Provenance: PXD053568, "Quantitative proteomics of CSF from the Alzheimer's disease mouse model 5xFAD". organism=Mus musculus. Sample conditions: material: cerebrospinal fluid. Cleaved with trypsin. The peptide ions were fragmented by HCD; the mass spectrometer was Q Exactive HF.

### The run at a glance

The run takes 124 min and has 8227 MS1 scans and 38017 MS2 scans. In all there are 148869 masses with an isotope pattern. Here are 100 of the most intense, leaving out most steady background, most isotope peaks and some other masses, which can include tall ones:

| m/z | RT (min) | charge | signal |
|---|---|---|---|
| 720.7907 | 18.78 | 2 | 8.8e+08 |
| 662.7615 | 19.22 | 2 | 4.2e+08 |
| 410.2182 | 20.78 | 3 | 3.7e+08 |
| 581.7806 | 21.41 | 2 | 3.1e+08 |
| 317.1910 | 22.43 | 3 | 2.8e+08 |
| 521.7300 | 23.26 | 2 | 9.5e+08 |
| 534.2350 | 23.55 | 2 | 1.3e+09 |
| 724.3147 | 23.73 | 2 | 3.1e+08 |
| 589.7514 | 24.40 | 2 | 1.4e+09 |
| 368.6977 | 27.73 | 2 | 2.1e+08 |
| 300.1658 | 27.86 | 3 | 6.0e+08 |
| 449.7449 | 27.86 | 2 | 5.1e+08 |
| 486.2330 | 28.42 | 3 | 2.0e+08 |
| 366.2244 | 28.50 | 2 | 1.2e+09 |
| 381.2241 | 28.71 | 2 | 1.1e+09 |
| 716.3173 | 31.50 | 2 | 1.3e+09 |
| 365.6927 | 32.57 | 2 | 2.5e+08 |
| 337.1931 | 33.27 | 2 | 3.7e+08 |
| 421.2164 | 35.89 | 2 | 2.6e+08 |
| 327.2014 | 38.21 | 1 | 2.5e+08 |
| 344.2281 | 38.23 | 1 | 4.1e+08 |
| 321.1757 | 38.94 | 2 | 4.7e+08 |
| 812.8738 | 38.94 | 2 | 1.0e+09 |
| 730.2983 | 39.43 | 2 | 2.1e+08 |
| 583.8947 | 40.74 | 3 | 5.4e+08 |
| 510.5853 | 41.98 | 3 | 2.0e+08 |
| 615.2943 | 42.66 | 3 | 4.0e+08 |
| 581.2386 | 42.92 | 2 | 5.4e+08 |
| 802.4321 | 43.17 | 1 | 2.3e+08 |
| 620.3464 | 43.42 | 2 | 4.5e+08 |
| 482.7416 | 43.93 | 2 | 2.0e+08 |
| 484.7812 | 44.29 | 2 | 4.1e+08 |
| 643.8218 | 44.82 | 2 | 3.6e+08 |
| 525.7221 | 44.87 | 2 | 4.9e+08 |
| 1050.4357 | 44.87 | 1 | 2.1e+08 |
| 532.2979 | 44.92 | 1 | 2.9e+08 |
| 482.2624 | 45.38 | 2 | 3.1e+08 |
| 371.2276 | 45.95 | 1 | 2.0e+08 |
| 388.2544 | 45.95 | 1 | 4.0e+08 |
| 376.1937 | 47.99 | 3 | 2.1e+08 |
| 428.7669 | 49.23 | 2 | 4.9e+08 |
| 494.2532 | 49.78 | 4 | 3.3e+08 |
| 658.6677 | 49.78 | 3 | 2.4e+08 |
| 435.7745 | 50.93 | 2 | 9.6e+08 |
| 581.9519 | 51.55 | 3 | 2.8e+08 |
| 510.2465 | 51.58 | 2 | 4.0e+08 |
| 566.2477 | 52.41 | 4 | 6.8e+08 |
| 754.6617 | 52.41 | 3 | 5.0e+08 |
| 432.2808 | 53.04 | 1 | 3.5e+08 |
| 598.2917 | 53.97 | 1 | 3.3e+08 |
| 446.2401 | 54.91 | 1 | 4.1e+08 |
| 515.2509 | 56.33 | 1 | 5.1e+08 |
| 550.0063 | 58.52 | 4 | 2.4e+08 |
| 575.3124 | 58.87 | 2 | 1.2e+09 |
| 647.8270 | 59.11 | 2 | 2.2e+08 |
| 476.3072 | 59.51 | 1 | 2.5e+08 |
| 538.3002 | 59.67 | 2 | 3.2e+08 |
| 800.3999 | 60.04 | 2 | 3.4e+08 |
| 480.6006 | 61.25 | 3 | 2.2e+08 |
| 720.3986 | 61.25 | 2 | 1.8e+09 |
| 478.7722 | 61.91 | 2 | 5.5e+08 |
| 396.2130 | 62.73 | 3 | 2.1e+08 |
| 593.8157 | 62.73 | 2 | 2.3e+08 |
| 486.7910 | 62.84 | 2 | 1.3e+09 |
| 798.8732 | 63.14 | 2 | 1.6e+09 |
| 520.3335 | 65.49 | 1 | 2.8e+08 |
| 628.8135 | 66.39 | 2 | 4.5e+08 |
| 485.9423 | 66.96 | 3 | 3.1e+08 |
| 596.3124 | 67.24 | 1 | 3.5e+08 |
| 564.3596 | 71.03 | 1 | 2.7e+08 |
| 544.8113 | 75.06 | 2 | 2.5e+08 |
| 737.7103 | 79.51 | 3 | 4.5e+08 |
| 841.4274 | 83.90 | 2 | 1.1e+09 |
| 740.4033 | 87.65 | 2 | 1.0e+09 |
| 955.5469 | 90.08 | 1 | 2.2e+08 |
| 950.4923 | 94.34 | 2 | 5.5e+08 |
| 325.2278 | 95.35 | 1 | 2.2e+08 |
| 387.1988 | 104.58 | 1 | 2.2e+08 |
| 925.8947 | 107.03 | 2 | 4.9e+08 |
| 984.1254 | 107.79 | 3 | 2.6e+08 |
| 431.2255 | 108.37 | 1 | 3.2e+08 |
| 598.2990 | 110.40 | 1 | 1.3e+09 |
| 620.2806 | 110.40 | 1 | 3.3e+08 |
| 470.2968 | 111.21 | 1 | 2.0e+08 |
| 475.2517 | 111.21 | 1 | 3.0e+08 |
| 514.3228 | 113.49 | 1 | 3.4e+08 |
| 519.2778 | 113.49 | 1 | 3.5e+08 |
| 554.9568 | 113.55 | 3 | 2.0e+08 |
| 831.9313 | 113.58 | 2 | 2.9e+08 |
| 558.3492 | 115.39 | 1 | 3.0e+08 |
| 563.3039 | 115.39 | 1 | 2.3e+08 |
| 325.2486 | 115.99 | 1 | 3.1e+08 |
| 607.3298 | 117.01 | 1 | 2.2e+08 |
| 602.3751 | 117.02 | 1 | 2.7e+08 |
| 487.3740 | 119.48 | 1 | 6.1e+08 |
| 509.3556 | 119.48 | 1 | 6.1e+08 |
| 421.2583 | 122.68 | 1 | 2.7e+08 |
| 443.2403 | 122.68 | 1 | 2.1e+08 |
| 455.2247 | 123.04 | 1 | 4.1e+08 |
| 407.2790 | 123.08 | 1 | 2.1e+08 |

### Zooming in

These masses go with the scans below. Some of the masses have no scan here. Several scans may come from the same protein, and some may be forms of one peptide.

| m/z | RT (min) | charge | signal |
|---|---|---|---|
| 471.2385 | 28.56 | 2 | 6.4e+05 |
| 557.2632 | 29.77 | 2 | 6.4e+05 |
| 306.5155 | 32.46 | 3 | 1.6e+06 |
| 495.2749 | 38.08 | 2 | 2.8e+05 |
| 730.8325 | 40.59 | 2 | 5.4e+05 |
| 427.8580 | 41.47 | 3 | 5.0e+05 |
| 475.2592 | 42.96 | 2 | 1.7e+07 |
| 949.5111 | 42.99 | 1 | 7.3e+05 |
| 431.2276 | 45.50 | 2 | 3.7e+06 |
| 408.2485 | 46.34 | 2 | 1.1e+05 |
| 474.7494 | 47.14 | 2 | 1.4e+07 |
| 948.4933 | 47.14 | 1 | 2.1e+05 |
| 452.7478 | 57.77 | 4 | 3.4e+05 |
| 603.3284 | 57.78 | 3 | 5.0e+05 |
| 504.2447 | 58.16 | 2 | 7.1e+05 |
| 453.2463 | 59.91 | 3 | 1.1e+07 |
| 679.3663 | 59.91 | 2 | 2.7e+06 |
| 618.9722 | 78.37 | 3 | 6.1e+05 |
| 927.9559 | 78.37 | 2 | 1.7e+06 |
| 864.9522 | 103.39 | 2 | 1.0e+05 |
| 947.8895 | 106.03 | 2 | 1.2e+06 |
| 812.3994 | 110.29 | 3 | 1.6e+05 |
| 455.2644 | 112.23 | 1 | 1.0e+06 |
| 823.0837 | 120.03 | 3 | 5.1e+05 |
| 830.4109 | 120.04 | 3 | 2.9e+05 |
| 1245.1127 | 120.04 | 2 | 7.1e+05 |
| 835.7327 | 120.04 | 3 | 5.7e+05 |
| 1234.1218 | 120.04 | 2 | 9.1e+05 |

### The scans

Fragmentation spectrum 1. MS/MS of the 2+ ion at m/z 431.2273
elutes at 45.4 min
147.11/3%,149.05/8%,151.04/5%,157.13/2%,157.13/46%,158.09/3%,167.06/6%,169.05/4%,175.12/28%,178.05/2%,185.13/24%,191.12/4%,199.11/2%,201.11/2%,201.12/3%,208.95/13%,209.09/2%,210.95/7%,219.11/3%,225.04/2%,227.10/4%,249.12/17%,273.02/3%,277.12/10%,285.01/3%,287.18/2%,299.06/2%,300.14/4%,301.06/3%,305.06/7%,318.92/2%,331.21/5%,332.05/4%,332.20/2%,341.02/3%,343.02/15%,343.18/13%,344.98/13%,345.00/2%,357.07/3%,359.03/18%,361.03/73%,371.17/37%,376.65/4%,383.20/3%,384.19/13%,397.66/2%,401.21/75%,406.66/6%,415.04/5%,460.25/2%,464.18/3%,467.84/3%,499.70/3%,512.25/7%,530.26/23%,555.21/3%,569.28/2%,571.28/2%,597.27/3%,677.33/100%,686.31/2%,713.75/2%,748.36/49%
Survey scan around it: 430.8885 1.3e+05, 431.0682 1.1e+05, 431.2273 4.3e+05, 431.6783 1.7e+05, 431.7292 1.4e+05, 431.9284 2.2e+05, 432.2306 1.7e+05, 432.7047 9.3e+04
Matched peaks: 175.12 is y1 +R, 401.21 is y3 +PE, 530.26 is y4 +E, 677.33 is y5 +F, 748.36 is y6 +A, 185.13 is b2 +LA, 332.20 is b3 +F, 158.09 is y1-NH3, 383.20 is y3-H2O, 384.19 is y3-NH3, 512.25 is y4-H2O, 157.13 is a2, 191.12 is int(AF-CO), 199.11 is int(EP-CO), 209.09 is int(EP-H2O), 219.11 is int(AF), 227.10 is int(EP), 249.12 is int(FE-CO), 277.12 is int(FE)
Top hit: LAFEPER (prob. 0.99)
From: Zinc-alpha-2-glycoprotein (Azgp1, Q64726)

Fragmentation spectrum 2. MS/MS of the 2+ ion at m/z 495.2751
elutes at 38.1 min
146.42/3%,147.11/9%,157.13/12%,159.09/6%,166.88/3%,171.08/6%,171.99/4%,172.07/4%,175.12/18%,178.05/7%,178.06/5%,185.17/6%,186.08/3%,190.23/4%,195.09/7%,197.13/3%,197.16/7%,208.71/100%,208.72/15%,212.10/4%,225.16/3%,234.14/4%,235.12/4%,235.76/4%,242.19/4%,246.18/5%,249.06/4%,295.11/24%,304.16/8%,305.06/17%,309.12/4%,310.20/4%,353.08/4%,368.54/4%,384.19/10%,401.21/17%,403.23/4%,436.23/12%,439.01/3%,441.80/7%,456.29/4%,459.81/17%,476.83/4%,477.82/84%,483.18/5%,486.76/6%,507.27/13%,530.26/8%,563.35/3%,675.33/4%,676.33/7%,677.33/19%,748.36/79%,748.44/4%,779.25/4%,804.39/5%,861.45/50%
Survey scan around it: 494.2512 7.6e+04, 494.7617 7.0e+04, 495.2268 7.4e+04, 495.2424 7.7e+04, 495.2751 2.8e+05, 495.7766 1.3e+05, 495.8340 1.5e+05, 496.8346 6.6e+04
Compared with scan 1, this peptide measures about 128.10 Da heavier. Recurring here: that scan's y1, y3, y4, y5 and y6.
Matched peaks: 175.12 is y1 +R, 304.16 is y2 +E, 401.21 is y3 +P, 530.26 is y4 +E, 677.33 is y5 +F, 748.36 is y6 +A, 861.45 is y7 +L, 242.19 is b2 +KL, 384.19 is y3-NH3, 225.16 is b2-NH3, 486.76 is precursor-NH3 2+
Top hit: KLAFEPER (prob. 0.99)
From: Zinc-alpha-2-glycoprotein (Azgp1, Q64726)

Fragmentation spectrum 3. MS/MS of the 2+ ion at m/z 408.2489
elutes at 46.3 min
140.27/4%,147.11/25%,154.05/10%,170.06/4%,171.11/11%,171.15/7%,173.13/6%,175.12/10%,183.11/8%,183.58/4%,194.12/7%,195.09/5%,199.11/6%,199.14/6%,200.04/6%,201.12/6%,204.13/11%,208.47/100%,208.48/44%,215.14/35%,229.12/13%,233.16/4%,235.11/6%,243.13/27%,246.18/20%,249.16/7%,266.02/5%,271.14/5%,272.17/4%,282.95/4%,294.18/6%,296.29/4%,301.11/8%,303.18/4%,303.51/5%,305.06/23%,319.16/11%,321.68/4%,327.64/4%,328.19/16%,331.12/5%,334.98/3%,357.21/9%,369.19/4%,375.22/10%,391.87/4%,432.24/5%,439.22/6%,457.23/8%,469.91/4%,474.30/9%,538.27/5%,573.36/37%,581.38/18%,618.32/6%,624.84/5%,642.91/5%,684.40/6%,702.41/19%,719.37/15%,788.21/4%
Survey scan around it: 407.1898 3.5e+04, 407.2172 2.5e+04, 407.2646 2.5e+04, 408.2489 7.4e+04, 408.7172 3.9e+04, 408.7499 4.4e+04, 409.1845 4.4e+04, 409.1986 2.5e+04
Matched peaks: 147.11 is y1 +K, 246.18 is y2 +V, 375.22 is y3 +E, 474.30 is y4 +V, 573.36 is y5 +V, 702.41 is y6 +E, 243.13 is b2 +LE, 357.21 is y3-H2O, 684.40 is y6-H2O, 215.14 is a2, 328.19 is int(EVV), 457.23 is int(EVVE)
Top hit: LEVVEVK (prob. 0.99)
From: Receptor-type tyrosine-protein phosphatase mu (Ptprm, P28828)

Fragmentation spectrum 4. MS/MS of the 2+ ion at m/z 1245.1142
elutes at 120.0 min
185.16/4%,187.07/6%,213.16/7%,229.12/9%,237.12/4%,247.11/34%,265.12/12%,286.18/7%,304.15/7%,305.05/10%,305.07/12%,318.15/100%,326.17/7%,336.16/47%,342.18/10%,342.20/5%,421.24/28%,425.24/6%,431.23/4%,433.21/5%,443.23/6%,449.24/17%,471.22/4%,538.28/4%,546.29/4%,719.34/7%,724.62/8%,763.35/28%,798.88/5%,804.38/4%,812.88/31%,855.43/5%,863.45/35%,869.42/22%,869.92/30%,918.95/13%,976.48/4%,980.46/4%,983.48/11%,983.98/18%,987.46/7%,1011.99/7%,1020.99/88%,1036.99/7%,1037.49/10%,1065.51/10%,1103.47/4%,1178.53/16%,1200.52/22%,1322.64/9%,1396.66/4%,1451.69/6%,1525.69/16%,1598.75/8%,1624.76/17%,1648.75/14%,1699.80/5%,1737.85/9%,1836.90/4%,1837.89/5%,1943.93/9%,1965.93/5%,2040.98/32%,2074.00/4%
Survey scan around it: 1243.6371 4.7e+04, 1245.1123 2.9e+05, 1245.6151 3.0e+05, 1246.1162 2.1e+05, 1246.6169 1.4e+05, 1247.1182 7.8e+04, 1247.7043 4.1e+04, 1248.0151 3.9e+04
Matched peaks: 304.15 is y3 +VEG, 863.45 is y8, 1065.51 is y10 +SD, 1322.64 is y13 +SGI, 1451.69 is y14 +E, 1598.75 is y15 +F, 1699.80 is y16 +T, 1943.93 is y18 +PF, 2040.98 is y19 +P, 265.12 is b2 +YT, 336.16 is b3 +A, 449.24 is b4 +L, 546.29 is b5 +P, 187.07 is y2-H2O, 247.11 is b2-H2O, 318.15 is b3-H2O, 431.23 is b4-H2O, 237.12 is a2, 421.24 is a4, 286.18 is int(TAL), 342.18 is int(PPF), 342.20 is int(IVE), 443.23 is int(PPFT), 719.34 is int(PPFTFE)
Top hit: YTALPPFTFESGISDPVEVIVEG and a sodium ion in place of a proton (+21.982 Da), position not fixed by the fragments (prob. 0.90)
From: Alpha-1B-glycoprotein (A1bg, Q19LI2)

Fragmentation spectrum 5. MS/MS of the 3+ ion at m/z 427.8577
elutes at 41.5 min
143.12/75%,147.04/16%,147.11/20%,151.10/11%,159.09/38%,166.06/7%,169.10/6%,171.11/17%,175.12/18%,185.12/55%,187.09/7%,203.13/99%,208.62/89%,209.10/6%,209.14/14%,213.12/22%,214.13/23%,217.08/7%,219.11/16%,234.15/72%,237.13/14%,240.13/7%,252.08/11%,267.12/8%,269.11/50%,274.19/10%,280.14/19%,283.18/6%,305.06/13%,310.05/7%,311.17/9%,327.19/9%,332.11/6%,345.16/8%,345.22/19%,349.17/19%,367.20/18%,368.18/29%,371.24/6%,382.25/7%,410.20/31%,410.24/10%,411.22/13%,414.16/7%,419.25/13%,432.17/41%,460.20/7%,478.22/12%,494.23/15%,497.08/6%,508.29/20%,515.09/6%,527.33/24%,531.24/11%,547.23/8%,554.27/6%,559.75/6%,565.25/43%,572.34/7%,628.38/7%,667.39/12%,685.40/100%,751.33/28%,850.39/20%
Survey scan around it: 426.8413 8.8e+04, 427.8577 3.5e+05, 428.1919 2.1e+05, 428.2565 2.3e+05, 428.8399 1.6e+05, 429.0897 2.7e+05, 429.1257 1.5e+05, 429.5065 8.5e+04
Matched peaks: 147.11 is y1 +K, 234.15 is y2 +S, 349.17 is y3 +D, 478.22 is y4 +E, 565.25 is y5 +S, 751.33 is y6 +W, 850.39 is y7 +V, 494.23 is y8 2+ +H, 559.75 is y9 2+ +M, 432.17 is b3 +YMH, 531.24 is b4 +V, 460.20 is y4-H2O, 547.23 is y5-H2O, 414.16 is b3-H2O, 267.12 is a2, 332.11 is int(SED), 368.18 is int(MHV), 159.09 is imm(W)
Top hit: YMHVWSEDSK (prob. 0.99)
From: Alpha-1B-glycoprotein (A1bg, Q19LI2)

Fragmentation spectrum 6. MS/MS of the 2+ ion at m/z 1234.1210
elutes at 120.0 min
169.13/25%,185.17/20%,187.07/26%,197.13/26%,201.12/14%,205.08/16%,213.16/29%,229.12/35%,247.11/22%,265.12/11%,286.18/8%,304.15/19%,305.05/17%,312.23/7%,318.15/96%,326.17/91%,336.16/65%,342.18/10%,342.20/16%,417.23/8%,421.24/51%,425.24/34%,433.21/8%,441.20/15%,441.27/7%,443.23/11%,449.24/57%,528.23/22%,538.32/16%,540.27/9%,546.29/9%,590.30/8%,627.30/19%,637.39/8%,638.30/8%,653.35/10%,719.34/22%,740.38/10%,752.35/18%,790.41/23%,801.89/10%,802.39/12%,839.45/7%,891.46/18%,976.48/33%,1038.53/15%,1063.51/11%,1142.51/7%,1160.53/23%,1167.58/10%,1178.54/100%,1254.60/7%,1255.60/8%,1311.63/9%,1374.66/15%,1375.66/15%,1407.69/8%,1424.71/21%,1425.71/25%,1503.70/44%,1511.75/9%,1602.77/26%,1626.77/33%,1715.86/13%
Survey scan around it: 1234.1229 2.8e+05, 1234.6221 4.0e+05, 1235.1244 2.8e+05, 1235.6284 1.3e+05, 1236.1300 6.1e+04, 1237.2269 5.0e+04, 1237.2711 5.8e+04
Relative to scan 4, this peptide measures about 21.99 Da lighter. Recurring here: scan 4's b2, b3, b4, b5 and y3.
Matched peaks: 205.08 is y2 +EG, 304.15 is y3 +V, 417.23 is y4 +I, 265.12 is b2 +YT, 336.16 is b3 +A, 449.24 is b4 +L, 546.29 is b5 +P, 790.41 is b7 +PF, 891.46 is b8 +T, 1038.53 is b9 +F, 1167.58 is b10 +E, 1254.60 is b11 +S, 1311.63 is b12 +G, 1424.71 is b13 +I, 1511.75 is b14 +S, 1626.77 is b15 +D, 187.07 is y2-H2O, 247.11 is b2-H2O, 318.15 is b3-H2O, 421.24 is a4, 286.18 is int(TAL), 312.23 is int(VIV), 326.17 is int(PVE), 342.18 is int(PPF), 342.20 is int(EVI), 425.24 is int(PVEV), 441.20 is int(DPVE), 441.27 is int(VEVI), 443.23 is int(PPFT), 538.32 is int(PVEVI), 590.30 is int(PPFTF), 637.39 is int(PVEVIV), 719.34 is int(PPFTFE), 1255.60 is b11 iso1, 1425.71 is b13 iso1
Top hit: YTALPPFTFESGISDPVEVIVEG (prob. 0.99)
From: Alpha-1B-glycoprotein (A1bg, Q19LI2)

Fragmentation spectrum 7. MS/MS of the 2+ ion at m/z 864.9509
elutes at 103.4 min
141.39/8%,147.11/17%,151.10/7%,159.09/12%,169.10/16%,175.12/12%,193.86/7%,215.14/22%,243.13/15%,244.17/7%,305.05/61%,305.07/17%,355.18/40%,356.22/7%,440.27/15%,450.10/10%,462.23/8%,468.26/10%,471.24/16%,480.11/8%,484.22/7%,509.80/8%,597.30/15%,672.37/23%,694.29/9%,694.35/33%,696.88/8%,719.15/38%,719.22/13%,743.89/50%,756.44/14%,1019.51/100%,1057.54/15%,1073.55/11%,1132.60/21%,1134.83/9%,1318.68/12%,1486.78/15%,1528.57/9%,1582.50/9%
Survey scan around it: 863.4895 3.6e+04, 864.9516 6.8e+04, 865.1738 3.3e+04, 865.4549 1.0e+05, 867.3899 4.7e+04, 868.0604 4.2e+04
Matched peaks: 147.11 is y1 +K, 672.37 is y7, 1019.51 is y10 +PLD(na), 1132.60 is y11 +I, 1318.68 is y12 +W, 1486.78 is y14 +PA, 743.89 is y14 2+, 243.13 is b2 +EI, 597.30 is b5 +PAW, 1057.54 is b9, 215.14 is a2, 169.10 is int(PA), 355.18 is int(PAW), 468.26 is int(IPAW), 159.09 is imm(W)
Top hit: EIPAWIPLDPAAANTK plus a sodium ion in place of a proton (+21.982 Da), site not determined (prob. 0.40)
From: Zinc-alpha-2-glycoprotein (Azgp1, Q64726), if the peptide is right

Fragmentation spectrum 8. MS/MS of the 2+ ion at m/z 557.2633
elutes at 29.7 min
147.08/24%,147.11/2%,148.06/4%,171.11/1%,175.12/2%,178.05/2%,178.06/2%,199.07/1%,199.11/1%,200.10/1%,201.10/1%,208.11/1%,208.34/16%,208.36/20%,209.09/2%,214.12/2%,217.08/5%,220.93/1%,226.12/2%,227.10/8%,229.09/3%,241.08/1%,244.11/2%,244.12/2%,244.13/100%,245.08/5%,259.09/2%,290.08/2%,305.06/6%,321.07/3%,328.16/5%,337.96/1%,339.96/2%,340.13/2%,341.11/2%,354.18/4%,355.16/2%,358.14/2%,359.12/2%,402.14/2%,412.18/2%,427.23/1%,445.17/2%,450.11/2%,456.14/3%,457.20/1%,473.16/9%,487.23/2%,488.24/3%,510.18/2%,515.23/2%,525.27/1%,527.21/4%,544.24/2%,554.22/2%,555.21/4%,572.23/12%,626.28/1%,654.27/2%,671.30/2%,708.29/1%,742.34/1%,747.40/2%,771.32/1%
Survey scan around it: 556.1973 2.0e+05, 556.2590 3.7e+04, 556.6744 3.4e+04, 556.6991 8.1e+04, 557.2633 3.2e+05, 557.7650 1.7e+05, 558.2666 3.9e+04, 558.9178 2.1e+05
Matched peaks: 147.08 is y1 +Q, 244.13 is y2 +P, 245.08 is b2 +DE, 359.12 is b3 +N, 473.16 is b4 +N, 572.23 is b5 +V, 671.30 is b6 +V, 742.34 is b7 +A, 226.12 is y2-H2O, 227.10 is y2-NH3, 354.18 is y3-H2O, 355.16 is y3-NH3, 525.27 is y5-NH3, 341.11 is b3-H2O, 456.14 is b4-NH3, 554.22 is b5-H2O, 555.21 is b5-NH3, 654.27 is b6-NH3, 217.08 is a2, 445.17 is a4, 544.24 is a5, 171.11 is int(VA), 200.10 is int(AQ), 201.10 is int(NN-CO), 214.12 is int(NV), 229.09 is int(NN), 328.16 is int(NNV), 340.13 is int(ENN-H2O), 358.14 is int(ENN), 427.23 is int(NNVV), 457.20 is int(ENNV)
Top hit: DENNVVAQPQ (prob. 0.99)
From: Zinc-alpha-2-glycoprotein (Azgp1, Q64726)

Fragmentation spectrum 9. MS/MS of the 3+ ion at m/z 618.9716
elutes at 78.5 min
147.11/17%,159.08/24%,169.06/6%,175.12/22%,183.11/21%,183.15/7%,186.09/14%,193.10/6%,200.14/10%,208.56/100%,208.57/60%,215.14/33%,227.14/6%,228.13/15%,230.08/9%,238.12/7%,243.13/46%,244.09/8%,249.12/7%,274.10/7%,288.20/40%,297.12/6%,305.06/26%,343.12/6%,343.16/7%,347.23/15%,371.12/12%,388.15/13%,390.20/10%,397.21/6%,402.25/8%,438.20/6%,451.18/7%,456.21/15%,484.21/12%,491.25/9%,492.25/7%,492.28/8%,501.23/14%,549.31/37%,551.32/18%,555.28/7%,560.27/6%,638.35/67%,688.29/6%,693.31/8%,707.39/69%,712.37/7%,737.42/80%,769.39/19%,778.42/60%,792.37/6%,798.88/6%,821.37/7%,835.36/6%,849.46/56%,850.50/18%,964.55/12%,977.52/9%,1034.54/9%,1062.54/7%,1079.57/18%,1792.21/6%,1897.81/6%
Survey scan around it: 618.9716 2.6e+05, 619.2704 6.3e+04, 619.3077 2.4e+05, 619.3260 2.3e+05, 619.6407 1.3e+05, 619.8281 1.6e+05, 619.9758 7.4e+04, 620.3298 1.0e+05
Matched peaks: 175.12 is y1 +R, 288.20 is y2 +I, 402.25 is y3 +N, 549.31 is y4 +F, 707.39 is y6 +SA, 778.42 is y7 +A, 849.46 is y8 +A, 977.52 is y9 +Q, 1034.54 is y10 +G, 243.13 is b2 +IE, 390.20 is b3 +F, 491.25 is b4 +T, 693.31 is b6 +SD, 821.37 is b7 +Q, 560.27 is b5-H2O, 215.14 is a2, 388.15 is int(SDQG), 451.18 is int(FTSD)
Top hit: IEFTSDQGQAASAFNIR (prob. 0.99)
From: Seizure 6-like protein (Sez6l, Q6P1D5)

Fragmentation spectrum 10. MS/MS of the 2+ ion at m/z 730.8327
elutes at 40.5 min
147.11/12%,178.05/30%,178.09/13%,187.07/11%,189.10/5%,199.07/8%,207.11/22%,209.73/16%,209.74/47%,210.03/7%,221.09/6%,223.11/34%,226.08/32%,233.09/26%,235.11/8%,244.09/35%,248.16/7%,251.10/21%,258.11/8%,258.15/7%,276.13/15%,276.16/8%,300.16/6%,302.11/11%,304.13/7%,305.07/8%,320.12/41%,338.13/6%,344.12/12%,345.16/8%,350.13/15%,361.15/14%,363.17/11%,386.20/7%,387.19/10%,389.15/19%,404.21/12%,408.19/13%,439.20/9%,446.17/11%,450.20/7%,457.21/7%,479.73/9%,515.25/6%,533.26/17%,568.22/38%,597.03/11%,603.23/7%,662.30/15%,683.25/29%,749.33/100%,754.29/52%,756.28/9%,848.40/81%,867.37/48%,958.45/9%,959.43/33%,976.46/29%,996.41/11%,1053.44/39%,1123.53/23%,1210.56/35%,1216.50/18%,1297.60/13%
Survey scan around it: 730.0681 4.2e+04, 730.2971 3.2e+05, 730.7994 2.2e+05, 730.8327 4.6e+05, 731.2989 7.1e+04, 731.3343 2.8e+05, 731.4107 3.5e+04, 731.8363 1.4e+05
Matched peaks: 147.11 is y1 +K, 276.16 is y2 +E, 404.21 is y3 +Q, 533.26 is y4 +E, 662.30 is y5 +E, 749.33 is y6 +S, 848.40 is y7 +V, 976.46 is y8 +Q, 1123.53 is y9 +F, 1210.56 is y10 +S, 1297.60 is y11 +S, 251.10 is b2 +YS, 338.13 is b3 +S, 258.15 is y2-H2O, 386.20 is y3-H2O, 387.19 is y3-NH3, 515.25 is y4-H2O, 958.45 is y8-H2O, 959.43 is y8-NH3, 479.73 is y8-H2O 2+, 233.09 is b2-H2O, 320.12 is b3-H2O, 223.11 is a2, 207.11 is int(SF-CO), 235.11 is int(SF), 258.11 is int(EQ), 276.13 is int(FQ), 345.16 is int(SFQ-H2O), 363.17 is int(SFQ), 450.20 is int(SSFQ)
Top hit: YSSFQVSEEQEK (prob. 0.99)
From: Ficolin-1 (Fcn1, O70165)
Probable co-eluting peptide: ENYGELADC(cam)C(cam)TK/2 at m/z 730.30, with 244.09 is b2, 248.16 is y2, 408.19 is y3, 568.22 is y4, 683.25 is y5, 754.29 is y6, 867.37 is y7, 996.41 is y8, 1053.44 is y9, 1216.50 is y10

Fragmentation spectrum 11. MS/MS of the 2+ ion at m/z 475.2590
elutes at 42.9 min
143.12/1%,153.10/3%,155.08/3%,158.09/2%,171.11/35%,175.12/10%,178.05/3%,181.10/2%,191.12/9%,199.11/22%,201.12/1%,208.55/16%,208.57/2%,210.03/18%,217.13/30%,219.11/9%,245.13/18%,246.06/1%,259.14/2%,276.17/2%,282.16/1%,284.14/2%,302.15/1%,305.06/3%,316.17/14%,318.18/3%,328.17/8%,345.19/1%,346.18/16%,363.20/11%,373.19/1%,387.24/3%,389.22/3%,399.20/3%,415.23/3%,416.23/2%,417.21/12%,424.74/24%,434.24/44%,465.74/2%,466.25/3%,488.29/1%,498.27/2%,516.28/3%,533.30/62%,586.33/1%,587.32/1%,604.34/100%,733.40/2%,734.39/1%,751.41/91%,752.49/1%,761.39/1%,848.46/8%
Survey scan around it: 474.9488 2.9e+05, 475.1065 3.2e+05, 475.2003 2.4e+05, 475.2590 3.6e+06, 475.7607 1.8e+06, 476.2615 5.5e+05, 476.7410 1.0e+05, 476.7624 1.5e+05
Matched peaks: 175.12 is y1 +R, 276.17 is y2 +T, 363.20 is y3 +S, 434.24 is y4 +A, 533.30 is y5 +V, 604.34 is y6 +A, 751.41 is y7 +F, 848.46 is y8 +P, 424.74 is y8 2+, 199.11 is b2 +TP, 346.18 is b3 +F, 417.21 is b4 +A, 516.28 is b5 +V, 587.32 is b6 +A, 158.09 is y1-NH3, 259.14 is y2-NH3, 345.19 is y3-H2O, 416.23 is y4-H2O, 586.33 is y6-H2O, 733.40 is y7-H2O, 734.39 is y7-NH3, 181.10 is b2-H2O, 328.17 is b3-H2O, 399.20 is b4-H2O, 498.27 is b5-H2O, 171.11 is a2, 318.18 is a3, 389.22 is a4, 488.29 is a5, 466.25 is precursor-H2O 2+, 191.12 is int(FA-CO), 217.13 is int(PF-CO), 219.11 is int(FA), 245.13 is int(PF), 316.17 is int(PFA), 415.23 is int(PFAV)
Top hit: TPFAVASTR (prob. 0.99)
From: Alpha-1B-glycoprotein (A1bg, Q19LI2)

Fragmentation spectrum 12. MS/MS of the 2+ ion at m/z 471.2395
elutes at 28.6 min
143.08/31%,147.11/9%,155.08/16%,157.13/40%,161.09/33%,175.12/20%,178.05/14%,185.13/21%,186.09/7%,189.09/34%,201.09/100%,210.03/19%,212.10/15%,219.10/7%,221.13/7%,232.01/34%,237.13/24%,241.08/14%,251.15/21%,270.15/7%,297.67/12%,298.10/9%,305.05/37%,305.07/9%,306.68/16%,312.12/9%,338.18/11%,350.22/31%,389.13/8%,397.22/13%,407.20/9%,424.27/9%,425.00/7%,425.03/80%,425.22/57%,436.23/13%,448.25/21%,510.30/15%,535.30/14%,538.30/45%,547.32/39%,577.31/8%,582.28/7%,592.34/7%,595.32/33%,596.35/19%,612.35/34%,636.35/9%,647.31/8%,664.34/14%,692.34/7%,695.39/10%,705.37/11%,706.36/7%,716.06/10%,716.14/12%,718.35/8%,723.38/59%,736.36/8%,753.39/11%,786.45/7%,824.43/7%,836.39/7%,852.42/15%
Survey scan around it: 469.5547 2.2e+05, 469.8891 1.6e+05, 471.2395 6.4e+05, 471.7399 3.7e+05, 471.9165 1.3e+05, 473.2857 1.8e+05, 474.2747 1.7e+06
Matched peaks: 219.10 is y2 +EA, 753.39 is y7, 189.09 is b2 +ST, 425.22 is b4 +VH, 538.30 is b5 +L, 595.32 is b6 +G, 723.38 is b7 +Q, 852.42 is b8 +E, 201.09 is y2-H2O, 736.36 is y7-NH3, 270.15 is b3-H2O, 407.20 is b4-H2O, 577.31 is b6-H2O, 705.37 is b7-H2O, 706.36 is b7-NH3, 161.09 is a2, 397.22 is a4, 510.30 is a5, 695.39 is a7, 824.43 is a8, 338.18 is int(TVH), 350.22 is int(VHL), 436.23 is int(HLGQ)
Top hit: STVHLGQEA (prob. 0.99)
From: Alpha-1B-glycoprotein (A1bg, Q19LI2)

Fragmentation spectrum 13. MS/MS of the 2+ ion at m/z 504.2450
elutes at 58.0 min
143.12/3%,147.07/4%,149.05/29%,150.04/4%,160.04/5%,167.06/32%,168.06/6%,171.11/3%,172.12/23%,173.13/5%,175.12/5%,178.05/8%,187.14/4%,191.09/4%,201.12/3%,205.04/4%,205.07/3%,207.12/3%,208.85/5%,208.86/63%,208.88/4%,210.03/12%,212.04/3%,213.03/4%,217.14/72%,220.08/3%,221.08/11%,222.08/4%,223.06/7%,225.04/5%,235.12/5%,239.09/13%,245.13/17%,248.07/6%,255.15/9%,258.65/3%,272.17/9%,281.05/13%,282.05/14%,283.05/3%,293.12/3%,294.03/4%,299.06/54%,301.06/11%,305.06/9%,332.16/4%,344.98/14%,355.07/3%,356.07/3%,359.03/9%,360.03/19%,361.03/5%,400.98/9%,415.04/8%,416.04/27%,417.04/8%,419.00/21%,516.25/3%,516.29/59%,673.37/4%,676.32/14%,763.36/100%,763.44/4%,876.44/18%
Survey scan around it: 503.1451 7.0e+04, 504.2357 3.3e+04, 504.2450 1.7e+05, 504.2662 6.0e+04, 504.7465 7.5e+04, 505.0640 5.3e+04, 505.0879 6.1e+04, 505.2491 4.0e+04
Matched peaks: 175.12 is y1 +R, 272.17 is y2 +P, 516.29 is y4 +PF, 258.65 is y4 2+, 676.32 is y5 +C(cam), 763.36 is y6 +S, 876.44 is y7 +L, 245.13 is b2 +ML, 332.16 is b3 +S, 255.15 is y2-NH3, 217.14 is a2
Top hit: MLSC(cam)PFPR (prob. 0.99)
From: Seizure 6-like protein (Sez6l, Q6P1D5)

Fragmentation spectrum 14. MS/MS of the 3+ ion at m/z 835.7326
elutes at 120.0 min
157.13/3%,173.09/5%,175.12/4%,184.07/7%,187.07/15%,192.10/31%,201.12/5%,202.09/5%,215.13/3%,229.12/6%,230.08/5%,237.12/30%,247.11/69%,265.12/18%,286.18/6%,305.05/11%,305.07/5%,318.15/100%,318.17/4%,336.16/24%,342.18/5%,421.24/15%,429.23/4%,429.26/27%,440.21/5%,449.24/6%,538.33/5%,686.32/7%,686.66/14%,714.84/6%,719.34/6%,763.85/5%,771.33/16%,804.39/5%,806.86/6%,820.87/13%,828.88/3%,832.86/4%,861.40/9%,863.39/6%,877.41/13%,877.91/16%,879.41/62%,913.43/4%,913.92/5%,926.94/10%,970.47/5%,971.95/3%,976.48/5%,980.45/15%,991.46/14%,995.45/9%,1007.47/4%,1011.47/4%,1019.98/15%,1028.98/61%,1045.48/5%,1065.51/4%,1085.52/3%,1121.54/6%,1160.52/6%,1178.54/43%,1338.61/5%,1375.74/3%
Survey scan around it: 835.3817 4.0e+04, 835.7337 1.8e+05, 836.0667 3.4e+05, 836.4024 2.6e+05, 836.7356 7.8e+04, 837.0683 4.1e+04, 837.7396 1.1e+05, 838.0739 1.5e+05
Matched peaks: 879.41 is y8, 1338.61 is y13, 265.12 is b2 +YT, 336.16 is b3 +A, 449.24 is b4 +L, 187.07 is y2-H2O, 861.40 is y8-H2O, 247.11 is b2-H2O, 318.15 is b3-H2O, 237.12 is a2, 421.24 is a4, 173.09 is int(TA), 201.12 is int(IS), 229.12 is int(VE), 286.18 is int(TAL), 342.18 is int(PPF), 719.34 is int(PPFTFE)
Top hit: YTALPPFTFESGISDPVEVIVEG and a calcium ion in place of two protons (+37.947 Da), position not fixed by the fragments (prob. 0.40)
From: Alpha-1B-glycoprotein (A1bg, Q19LI2), if the peptide is right

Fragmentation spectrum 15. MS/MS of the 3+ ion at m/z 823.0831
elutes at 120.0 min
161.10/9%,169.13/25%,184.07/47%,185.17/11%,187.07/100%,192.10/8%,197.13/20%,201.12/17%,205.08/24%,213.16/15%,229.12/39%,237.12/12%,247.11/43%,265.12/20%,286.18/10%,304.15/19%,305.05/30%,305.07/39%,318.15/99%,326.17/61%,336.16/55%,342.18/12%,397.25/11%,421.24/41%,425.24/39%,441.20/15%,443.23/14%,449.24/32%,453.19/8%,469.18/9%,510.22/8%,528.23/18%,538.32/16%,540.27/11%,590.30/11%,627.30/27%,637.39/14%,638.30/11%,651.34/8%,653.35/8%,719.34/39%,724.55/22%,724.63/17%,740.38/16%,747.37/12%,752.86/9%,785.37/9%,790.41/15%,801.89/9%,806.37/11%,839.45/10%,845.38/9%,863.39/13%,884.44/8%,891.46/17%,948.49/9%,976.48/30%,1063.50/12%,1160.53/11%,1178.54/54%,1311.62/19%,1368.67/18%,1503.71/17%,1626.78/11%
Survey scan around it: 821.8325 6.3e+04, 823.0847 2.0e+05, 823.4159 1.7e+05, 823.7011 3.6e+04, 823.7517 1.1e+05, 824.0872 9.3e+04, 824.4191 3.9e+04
Same neutral mass as scan 6, at another charge and at about the same time. Recurring here: that scan's b3, b4, b7, b8, b12, b15, y2 and y3.
Matched peaks: 205.08 is y2 +EG, 304.15 is y3 +V, 265.12 is b2 +YT, 336.16 is b3 +A, 449.24 is b4 +L, 790.41 is b7 +PPF, 891.46 is b8 +T, 1311.62 is b12, 1626.78 is b15 +ISD, 187.07 is y2-H2O, 247.11 is b2-H2O, 318.15 is b3-H2O, 237.12 is a2, 421.24 is a4, 286.18 is int(TAL), 326.17 is int(PVE), 342.18 is int(PPF), 425.24 is int(PVEV), 441.20 is int(DPVE), 443.23 is int(PPFT), 538.32 is int(PVEVI), 590.30 is int(PPFTF), 637.39 is int(PVEVIV), 719.34 is int(PPFTFE)
Top hit: YTALPPFTFESGISDPVEVIVEG (prob. 0.90)
From: Alpha-1B-glycoprotein (A1bg, Q19LI2)

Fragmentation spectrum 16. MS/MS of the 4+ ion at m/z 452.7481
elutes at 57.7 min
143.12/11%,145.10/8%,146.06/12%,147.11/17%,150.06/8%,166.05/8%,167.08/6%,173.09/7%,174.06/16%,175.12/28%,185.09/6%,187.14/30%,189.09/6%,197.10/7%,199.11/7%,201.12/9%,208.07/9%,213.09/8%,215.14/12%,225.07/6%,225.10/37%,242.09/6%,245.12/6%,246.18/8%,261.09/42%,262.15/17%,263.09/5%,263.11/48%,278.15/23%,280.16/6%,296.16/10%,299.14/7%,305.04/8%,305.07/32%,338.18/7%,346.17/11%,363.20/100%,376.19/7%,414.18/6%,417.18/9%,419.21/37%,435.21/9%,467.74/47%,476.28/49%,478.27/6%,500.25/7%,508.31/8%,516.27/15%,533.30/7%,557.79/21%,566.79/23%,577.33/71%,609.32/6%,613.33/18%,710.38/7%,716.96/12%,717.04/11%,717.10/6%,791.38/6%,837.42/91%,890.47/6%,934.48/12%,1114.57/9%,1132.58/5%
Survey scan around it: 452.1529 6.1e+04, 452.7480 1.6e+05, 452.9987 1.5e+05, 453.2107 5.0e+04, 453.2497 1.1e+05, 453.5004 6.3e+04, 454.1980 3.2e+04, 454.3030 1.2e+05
Matched peaks: 175.12 is y1 +R, 262.15 is y2 +S, 363.20 is y3 +T, 476.28 is y4 +I, 577.33 is y5 +T, 225.10 is b2 +SH, 338.18 is b3 +L, 609.32 is b5 +DR, 837.42 is b7 +ID, 419.21 is b7 2+, 934.48 is b8 +P, 467.74 is b8 2+, 516.27 is b9 2+ +P, 1132.58 is b10 +T, 566.79 is b10 2+, 245.12 is y2-NH3, 346.17 is y3-NH3, 280.16 is y5-H2O 2+, 1114.57 is b10-H2O, 557.79 is b10-H2O 2+, 197.10 is a2, 185.09 is int(DP-CO), 187.14 is int(TI-CO), 189.09 is int(TS), 199.11 is int(PT), 201.12 is int(TV), 213.09 is int(DP), 215.14 is int(TI), 278.15 is int(PPT-H2O), 296.16 is int(PPT), 500.25 is int(DRID)
Top hit: SHLDRIDPPTVTITSR (prob. 0.99)
From: Zinc-alpha-2-glycoprotein (Azgp1, Q64726)

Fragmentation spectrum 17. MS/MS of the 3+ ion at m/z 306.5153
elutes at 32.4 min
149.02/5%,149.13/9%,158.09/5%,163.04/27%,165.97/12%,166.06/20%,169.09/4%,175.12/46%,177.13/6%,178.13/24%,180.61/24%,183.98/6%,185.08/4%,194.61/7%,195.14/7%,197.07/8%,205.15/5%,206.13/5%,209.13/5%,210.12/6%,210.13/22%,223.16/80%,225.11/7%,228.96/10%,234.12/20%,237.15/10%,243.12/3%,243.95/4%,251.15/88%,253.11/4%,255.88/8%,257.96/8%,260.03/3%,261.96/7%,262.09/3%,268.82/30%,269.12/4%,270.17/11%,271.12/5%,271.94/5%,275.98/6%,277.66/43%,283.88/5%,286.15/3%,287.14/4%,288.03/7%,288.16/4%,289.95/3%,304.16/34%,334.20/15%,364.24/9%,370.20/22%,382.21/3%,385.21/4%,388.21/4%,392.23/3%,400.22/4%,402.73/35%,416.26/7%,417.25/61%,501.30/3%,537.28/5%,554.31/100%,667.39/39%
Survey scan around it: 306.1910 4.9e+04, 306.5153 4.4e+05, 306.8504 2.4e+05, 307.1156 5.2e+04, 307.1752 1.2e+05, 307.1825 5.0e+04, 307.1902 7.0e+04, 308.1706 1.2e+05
Matched peaks: 175.12 is y1 +R, 304.16 is y2 +E, 417.25 is y3 +L, 209.13 is y3 2+, 554.31 is y4 +H, 277.66 is y4 2+, 667.39 is y5 +L, 334.20 is y5 2+, 402.73 is y6 2+ +H, 268.82 is y6 3+, 251.15 is b2 +LH, 364.24 is b3 +L, 501.30 is b4 +H, 158.09 is y1-NH3, 286.15 is y2-H2O, 287.14 is y2-NH3, 400.22 is y3-NH3, 537.28 is y4-NH3, 223.16 is a2, 388.21 is int(HLH)
Top hit: LHLHLER (prob. 0.99)
From: Seizure 6-like protein (Sez6l, Q6P1D5)

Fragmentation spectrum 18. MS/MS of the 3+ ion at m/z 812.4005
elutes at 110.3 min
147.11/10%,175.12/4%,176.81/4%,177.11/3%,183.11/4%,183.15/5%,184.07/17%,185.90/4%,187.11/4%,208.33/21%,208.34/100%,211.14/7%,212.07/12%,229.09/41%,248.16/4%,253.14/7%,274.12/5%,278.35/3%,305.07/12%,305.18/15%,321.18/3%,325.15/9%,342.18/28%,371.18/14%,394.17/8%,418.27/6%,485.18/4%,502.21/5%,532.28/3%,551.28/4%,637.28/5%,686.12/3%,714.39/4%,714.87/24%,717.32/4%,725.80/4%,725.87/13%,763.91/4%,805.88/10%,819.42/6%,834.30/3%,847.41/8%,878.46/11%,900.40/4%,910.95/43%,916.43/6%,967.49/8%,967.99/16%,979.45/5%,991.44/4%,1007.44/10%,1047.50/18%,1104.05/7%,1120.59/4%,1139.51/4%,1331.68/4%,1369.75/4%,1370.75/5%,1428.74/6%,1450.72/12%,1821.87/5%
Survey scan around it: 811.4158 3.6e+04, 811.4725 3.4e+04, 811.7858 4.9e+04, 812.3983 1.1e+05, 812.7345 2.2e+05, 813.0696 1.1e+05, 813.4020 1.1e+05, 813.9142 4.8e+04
Matched peaks: no ion series assigned
Top hit: no confident match

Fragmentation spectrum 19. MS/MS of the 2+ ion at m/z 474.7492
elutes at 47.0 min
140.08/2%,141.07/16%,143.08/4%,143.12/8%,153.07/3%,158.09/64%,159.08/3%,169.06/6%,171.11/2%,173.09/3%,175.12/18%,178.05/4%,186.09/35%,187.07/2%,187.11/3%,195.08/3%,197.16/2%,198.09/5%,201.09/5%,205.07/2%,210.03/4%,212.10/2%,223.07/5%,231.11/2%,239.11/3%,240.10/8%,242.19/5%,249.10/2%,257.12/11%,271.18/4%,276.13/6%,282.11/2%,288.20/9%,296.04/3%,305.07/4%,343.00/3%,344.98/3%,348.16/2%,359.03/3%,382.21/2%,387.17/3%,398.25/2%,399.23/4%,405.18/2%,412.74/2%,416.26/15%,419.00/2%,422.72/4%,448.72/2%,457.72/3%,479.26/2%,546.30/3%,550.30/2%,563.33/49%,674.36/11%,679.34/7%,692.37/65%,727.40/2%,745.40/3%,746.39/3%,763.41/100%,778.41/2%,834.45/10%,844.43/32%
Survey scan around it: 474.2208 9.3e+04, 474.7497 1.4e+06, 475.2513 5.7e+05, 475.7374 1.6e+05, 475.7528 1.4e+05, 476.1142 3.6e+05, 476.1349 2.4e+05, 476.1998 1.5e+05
Matched peaks: 175.12 is y1 +R, 288.20 is y2 +L, 416.26 is y3 +Q, 563.33 is y4 +F, 692.37 is y5 +E, 763.41 is y6 +A, 382.21 is y6 2+, 834.45 is y7 +A, 186.09 is b2 +NA, 257.12 is b3 +A, 271.18 is y2-NH3, 398.25 is y3-H2O, 399.23 is y3-NH3, 546.30 is y4-NH3, 674.36 is y5-H2O, 745.40 is y6-H2O, 746.39 is y6-NH3, 169.06 is b2-NH3, 239.11 is b3-H2O, 240.10 is b3-NH3, 158.09 is a2, 143.08 is int(AA), 173.09 is int(AE-CO), 201.09 is int(AE), 276.13 is int(FQ), 348.16 is int(AEF), 387.17 is int(EFQ-H2O), 405.18 is int(EFQ)
Top hit: NAAEFQLR (prob. 0.99)
From: Alpha-1B-glycoprotein (A1bg, Q19LI2)

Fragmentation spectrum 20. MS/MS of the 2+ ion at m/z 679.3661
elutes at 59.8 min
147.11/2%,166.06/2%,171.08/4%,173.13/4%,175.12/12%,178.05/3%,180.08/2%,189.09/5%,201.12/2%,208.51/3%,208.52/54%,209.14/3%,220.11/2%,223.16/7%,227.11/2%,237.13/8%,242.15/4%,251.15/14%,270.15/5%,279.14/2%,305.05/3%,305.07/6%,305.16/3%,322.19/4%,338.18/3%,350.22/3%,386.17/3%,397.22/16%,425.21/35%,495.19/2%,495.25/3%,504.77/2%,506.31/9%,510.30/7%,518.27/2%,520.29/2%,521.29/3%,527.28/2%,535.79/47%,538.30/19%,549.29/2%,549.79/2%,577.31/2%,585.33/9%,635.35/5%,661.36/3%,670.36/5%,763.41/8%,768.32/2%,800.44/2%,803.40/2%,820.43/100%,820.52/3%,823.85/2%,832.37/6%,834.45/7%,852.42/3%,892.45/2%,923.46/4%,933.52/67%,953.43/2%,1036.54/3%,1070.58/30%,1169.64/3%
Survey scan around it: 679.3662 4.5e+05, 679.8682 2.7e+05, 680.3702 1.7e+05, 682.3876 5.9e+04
Relative to scan 12, this peptide measures about 416.25 Da heavier. The peaks in common include that scan's b2, b4, b5 and b8. Moved by the same mass: that scan's y2 to 635.35 (y5 here), y7 to 1169.64 (y10 here).
Matched peaks: 175.12 is y1 +R, 322.19 is y2 +F, 506.31 is y4 +AI, 635.35 is y5 +E, 763.41 is y6 +Q, 820.43 is y7 +G, 933.52 is y8 +L, 1070.58 is y9 +H, 535.79 is y9 2+, 1169.64 is y10 +V, 585.33 is y10 2+, 189.09 is b2 +ST, 425.21 is b4 +VH, 538.30 is b5 +L, 852.42 is b8 +GQE, 923.46 is b9 +A, 1036.54 is b10 +I, 305.16 is y2-NH3, 803.40 is y7-NH3, 171.08 is b2-H2O, 270.15 is b3-H2O, 520.29 is b5-H2O, 577.31 is b6-H2O, 397.22 is a4, 510.30 is a5, 670.36 is precursor-H2O 2+, 173.13 is int(TV-CO), 201.12 is int(TV), 209.14 is int(VH-CO), 223.16 is int(HL-CO), 237.13 is int(VH), 251.15 is int(HL), 338.18 is int(TVH), 350.22 is int(VHL), 386.17 is int(GQEA)
Top hit: STVHLGQEAIFR (prob. 0.99)
From: Alpha-1B-glycoprotein (A1bg, Q19LI2)

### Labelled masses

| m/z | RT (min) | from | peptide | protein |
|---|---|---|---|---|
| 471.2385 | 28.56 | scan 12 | STVHLGQEA | A1bg |
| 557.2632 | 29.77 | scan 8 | DENNVVAQPQ | Azgp1 |
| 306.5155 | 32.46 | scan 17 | LHLHLER | Sez6l |
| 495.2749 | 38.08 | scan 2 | KLAFEPER | Azgp1 |
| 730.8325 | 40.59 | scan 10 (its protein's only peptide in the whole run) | YSSFQVSEEQEK | Fcn1 (rests on one peptide) |
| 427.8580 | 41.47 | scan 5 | YMHVWSEDSK | A1bg |
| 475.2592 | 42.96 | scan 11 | TPFAVASTR | A1bg |
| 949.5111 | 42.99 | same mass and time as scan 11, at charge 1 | TPFAVASTR | A1bg |
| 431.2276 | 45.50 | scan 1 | LAFEPER | Azgp1 |
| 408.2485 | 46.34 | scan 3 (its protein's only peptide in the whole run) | LEVVEVK | Ptprm (rests on one peptide) |
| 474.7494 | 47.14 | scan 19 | NAAEFQLR | A1bg |
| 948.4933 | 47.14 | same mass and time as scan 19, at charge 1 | NAAEFQLR | A1bg |
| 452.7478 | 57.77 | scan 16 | SHLDRIDPPTVTITSR | Azgp1 |
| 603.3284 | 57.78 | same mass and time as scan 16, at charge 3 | SHLDRIDPPTVTITSR | Azgp1 |
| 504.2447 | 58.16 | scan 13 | MLSC(cam)PFPR | Sez6l |
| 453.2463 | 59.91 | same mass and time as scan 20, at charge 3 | STVHLGQEAIFR | A1bg |
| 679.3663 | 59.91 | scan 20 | STVHLGQEAIFR | A1bg |
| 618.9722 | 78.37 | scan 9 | IEFTSDQGQAASAFNIR | Sez6l |
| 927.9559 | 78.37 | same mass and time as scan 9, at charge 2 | IEFTSDQGQAASAFNIR | Sez6l |
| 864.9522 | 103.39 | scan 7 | EIPAWIPLDPAAANTK with a sodium ion in place of a proton (+21.982 Da) (unlocalised) (only a guess) | Azgp1, if the peptide is right |
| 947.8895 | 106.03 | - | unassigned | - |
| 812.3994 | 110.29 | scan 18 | unassigned | - |
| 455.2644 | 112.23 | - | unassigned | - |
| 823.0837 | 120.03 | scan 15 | YTALPPFTFESGISDPVEVIVEG | A1bg |
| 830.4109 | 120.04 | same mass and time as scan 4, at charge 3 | YTALPPFTFESGISDPVEVIVEG with a sodium ion in place of a proton (+21.982 Da); the site is not settled | A1bg |
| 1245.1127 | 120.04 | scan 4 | YTALPPFTFESGISDPVEVIVEG plus a sodium ion in place of a proton (+21.982 Da), site not determined | A1bg |
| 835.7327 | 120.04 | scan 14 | YTALPPFTFESGISDPVEVIVEG, carrying a calcium ion in place of two protons (+37.947 Da) at an undetermined site (only a guess) | A1bg, if the peptide is right |
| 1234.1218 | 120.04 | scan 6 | YTALPPFTFESGISDPVEVIVEG | A1bg |

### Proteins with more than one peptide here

- Scans 1, 2, 8 and 16: 4 peptides of Zinc-alpha-2-glycoprotein (Azgp1, Q64726). These scans cover residues 194-209, 240-247 and 298-307 of its 307 residues. Scan 7 may belong here too.
- Scans 4, 5, 6, 11, 12, 15, 19 and 20: 6 peptides of Alpha-1B-glycoprotein (A1bg, Q19LI2). These scans cover residues 250-257, 299-308, 429-440, 459-467 and 490-512 of its 512 residues. Scan 14 may belong here too.
- Scans 9, 13 and 17: 3 peptides of Seizure 6-like protein (Sez6l, Q6P1D5). These scans cover residues 330-337, 431-437 and 482-498 of its 963 residues.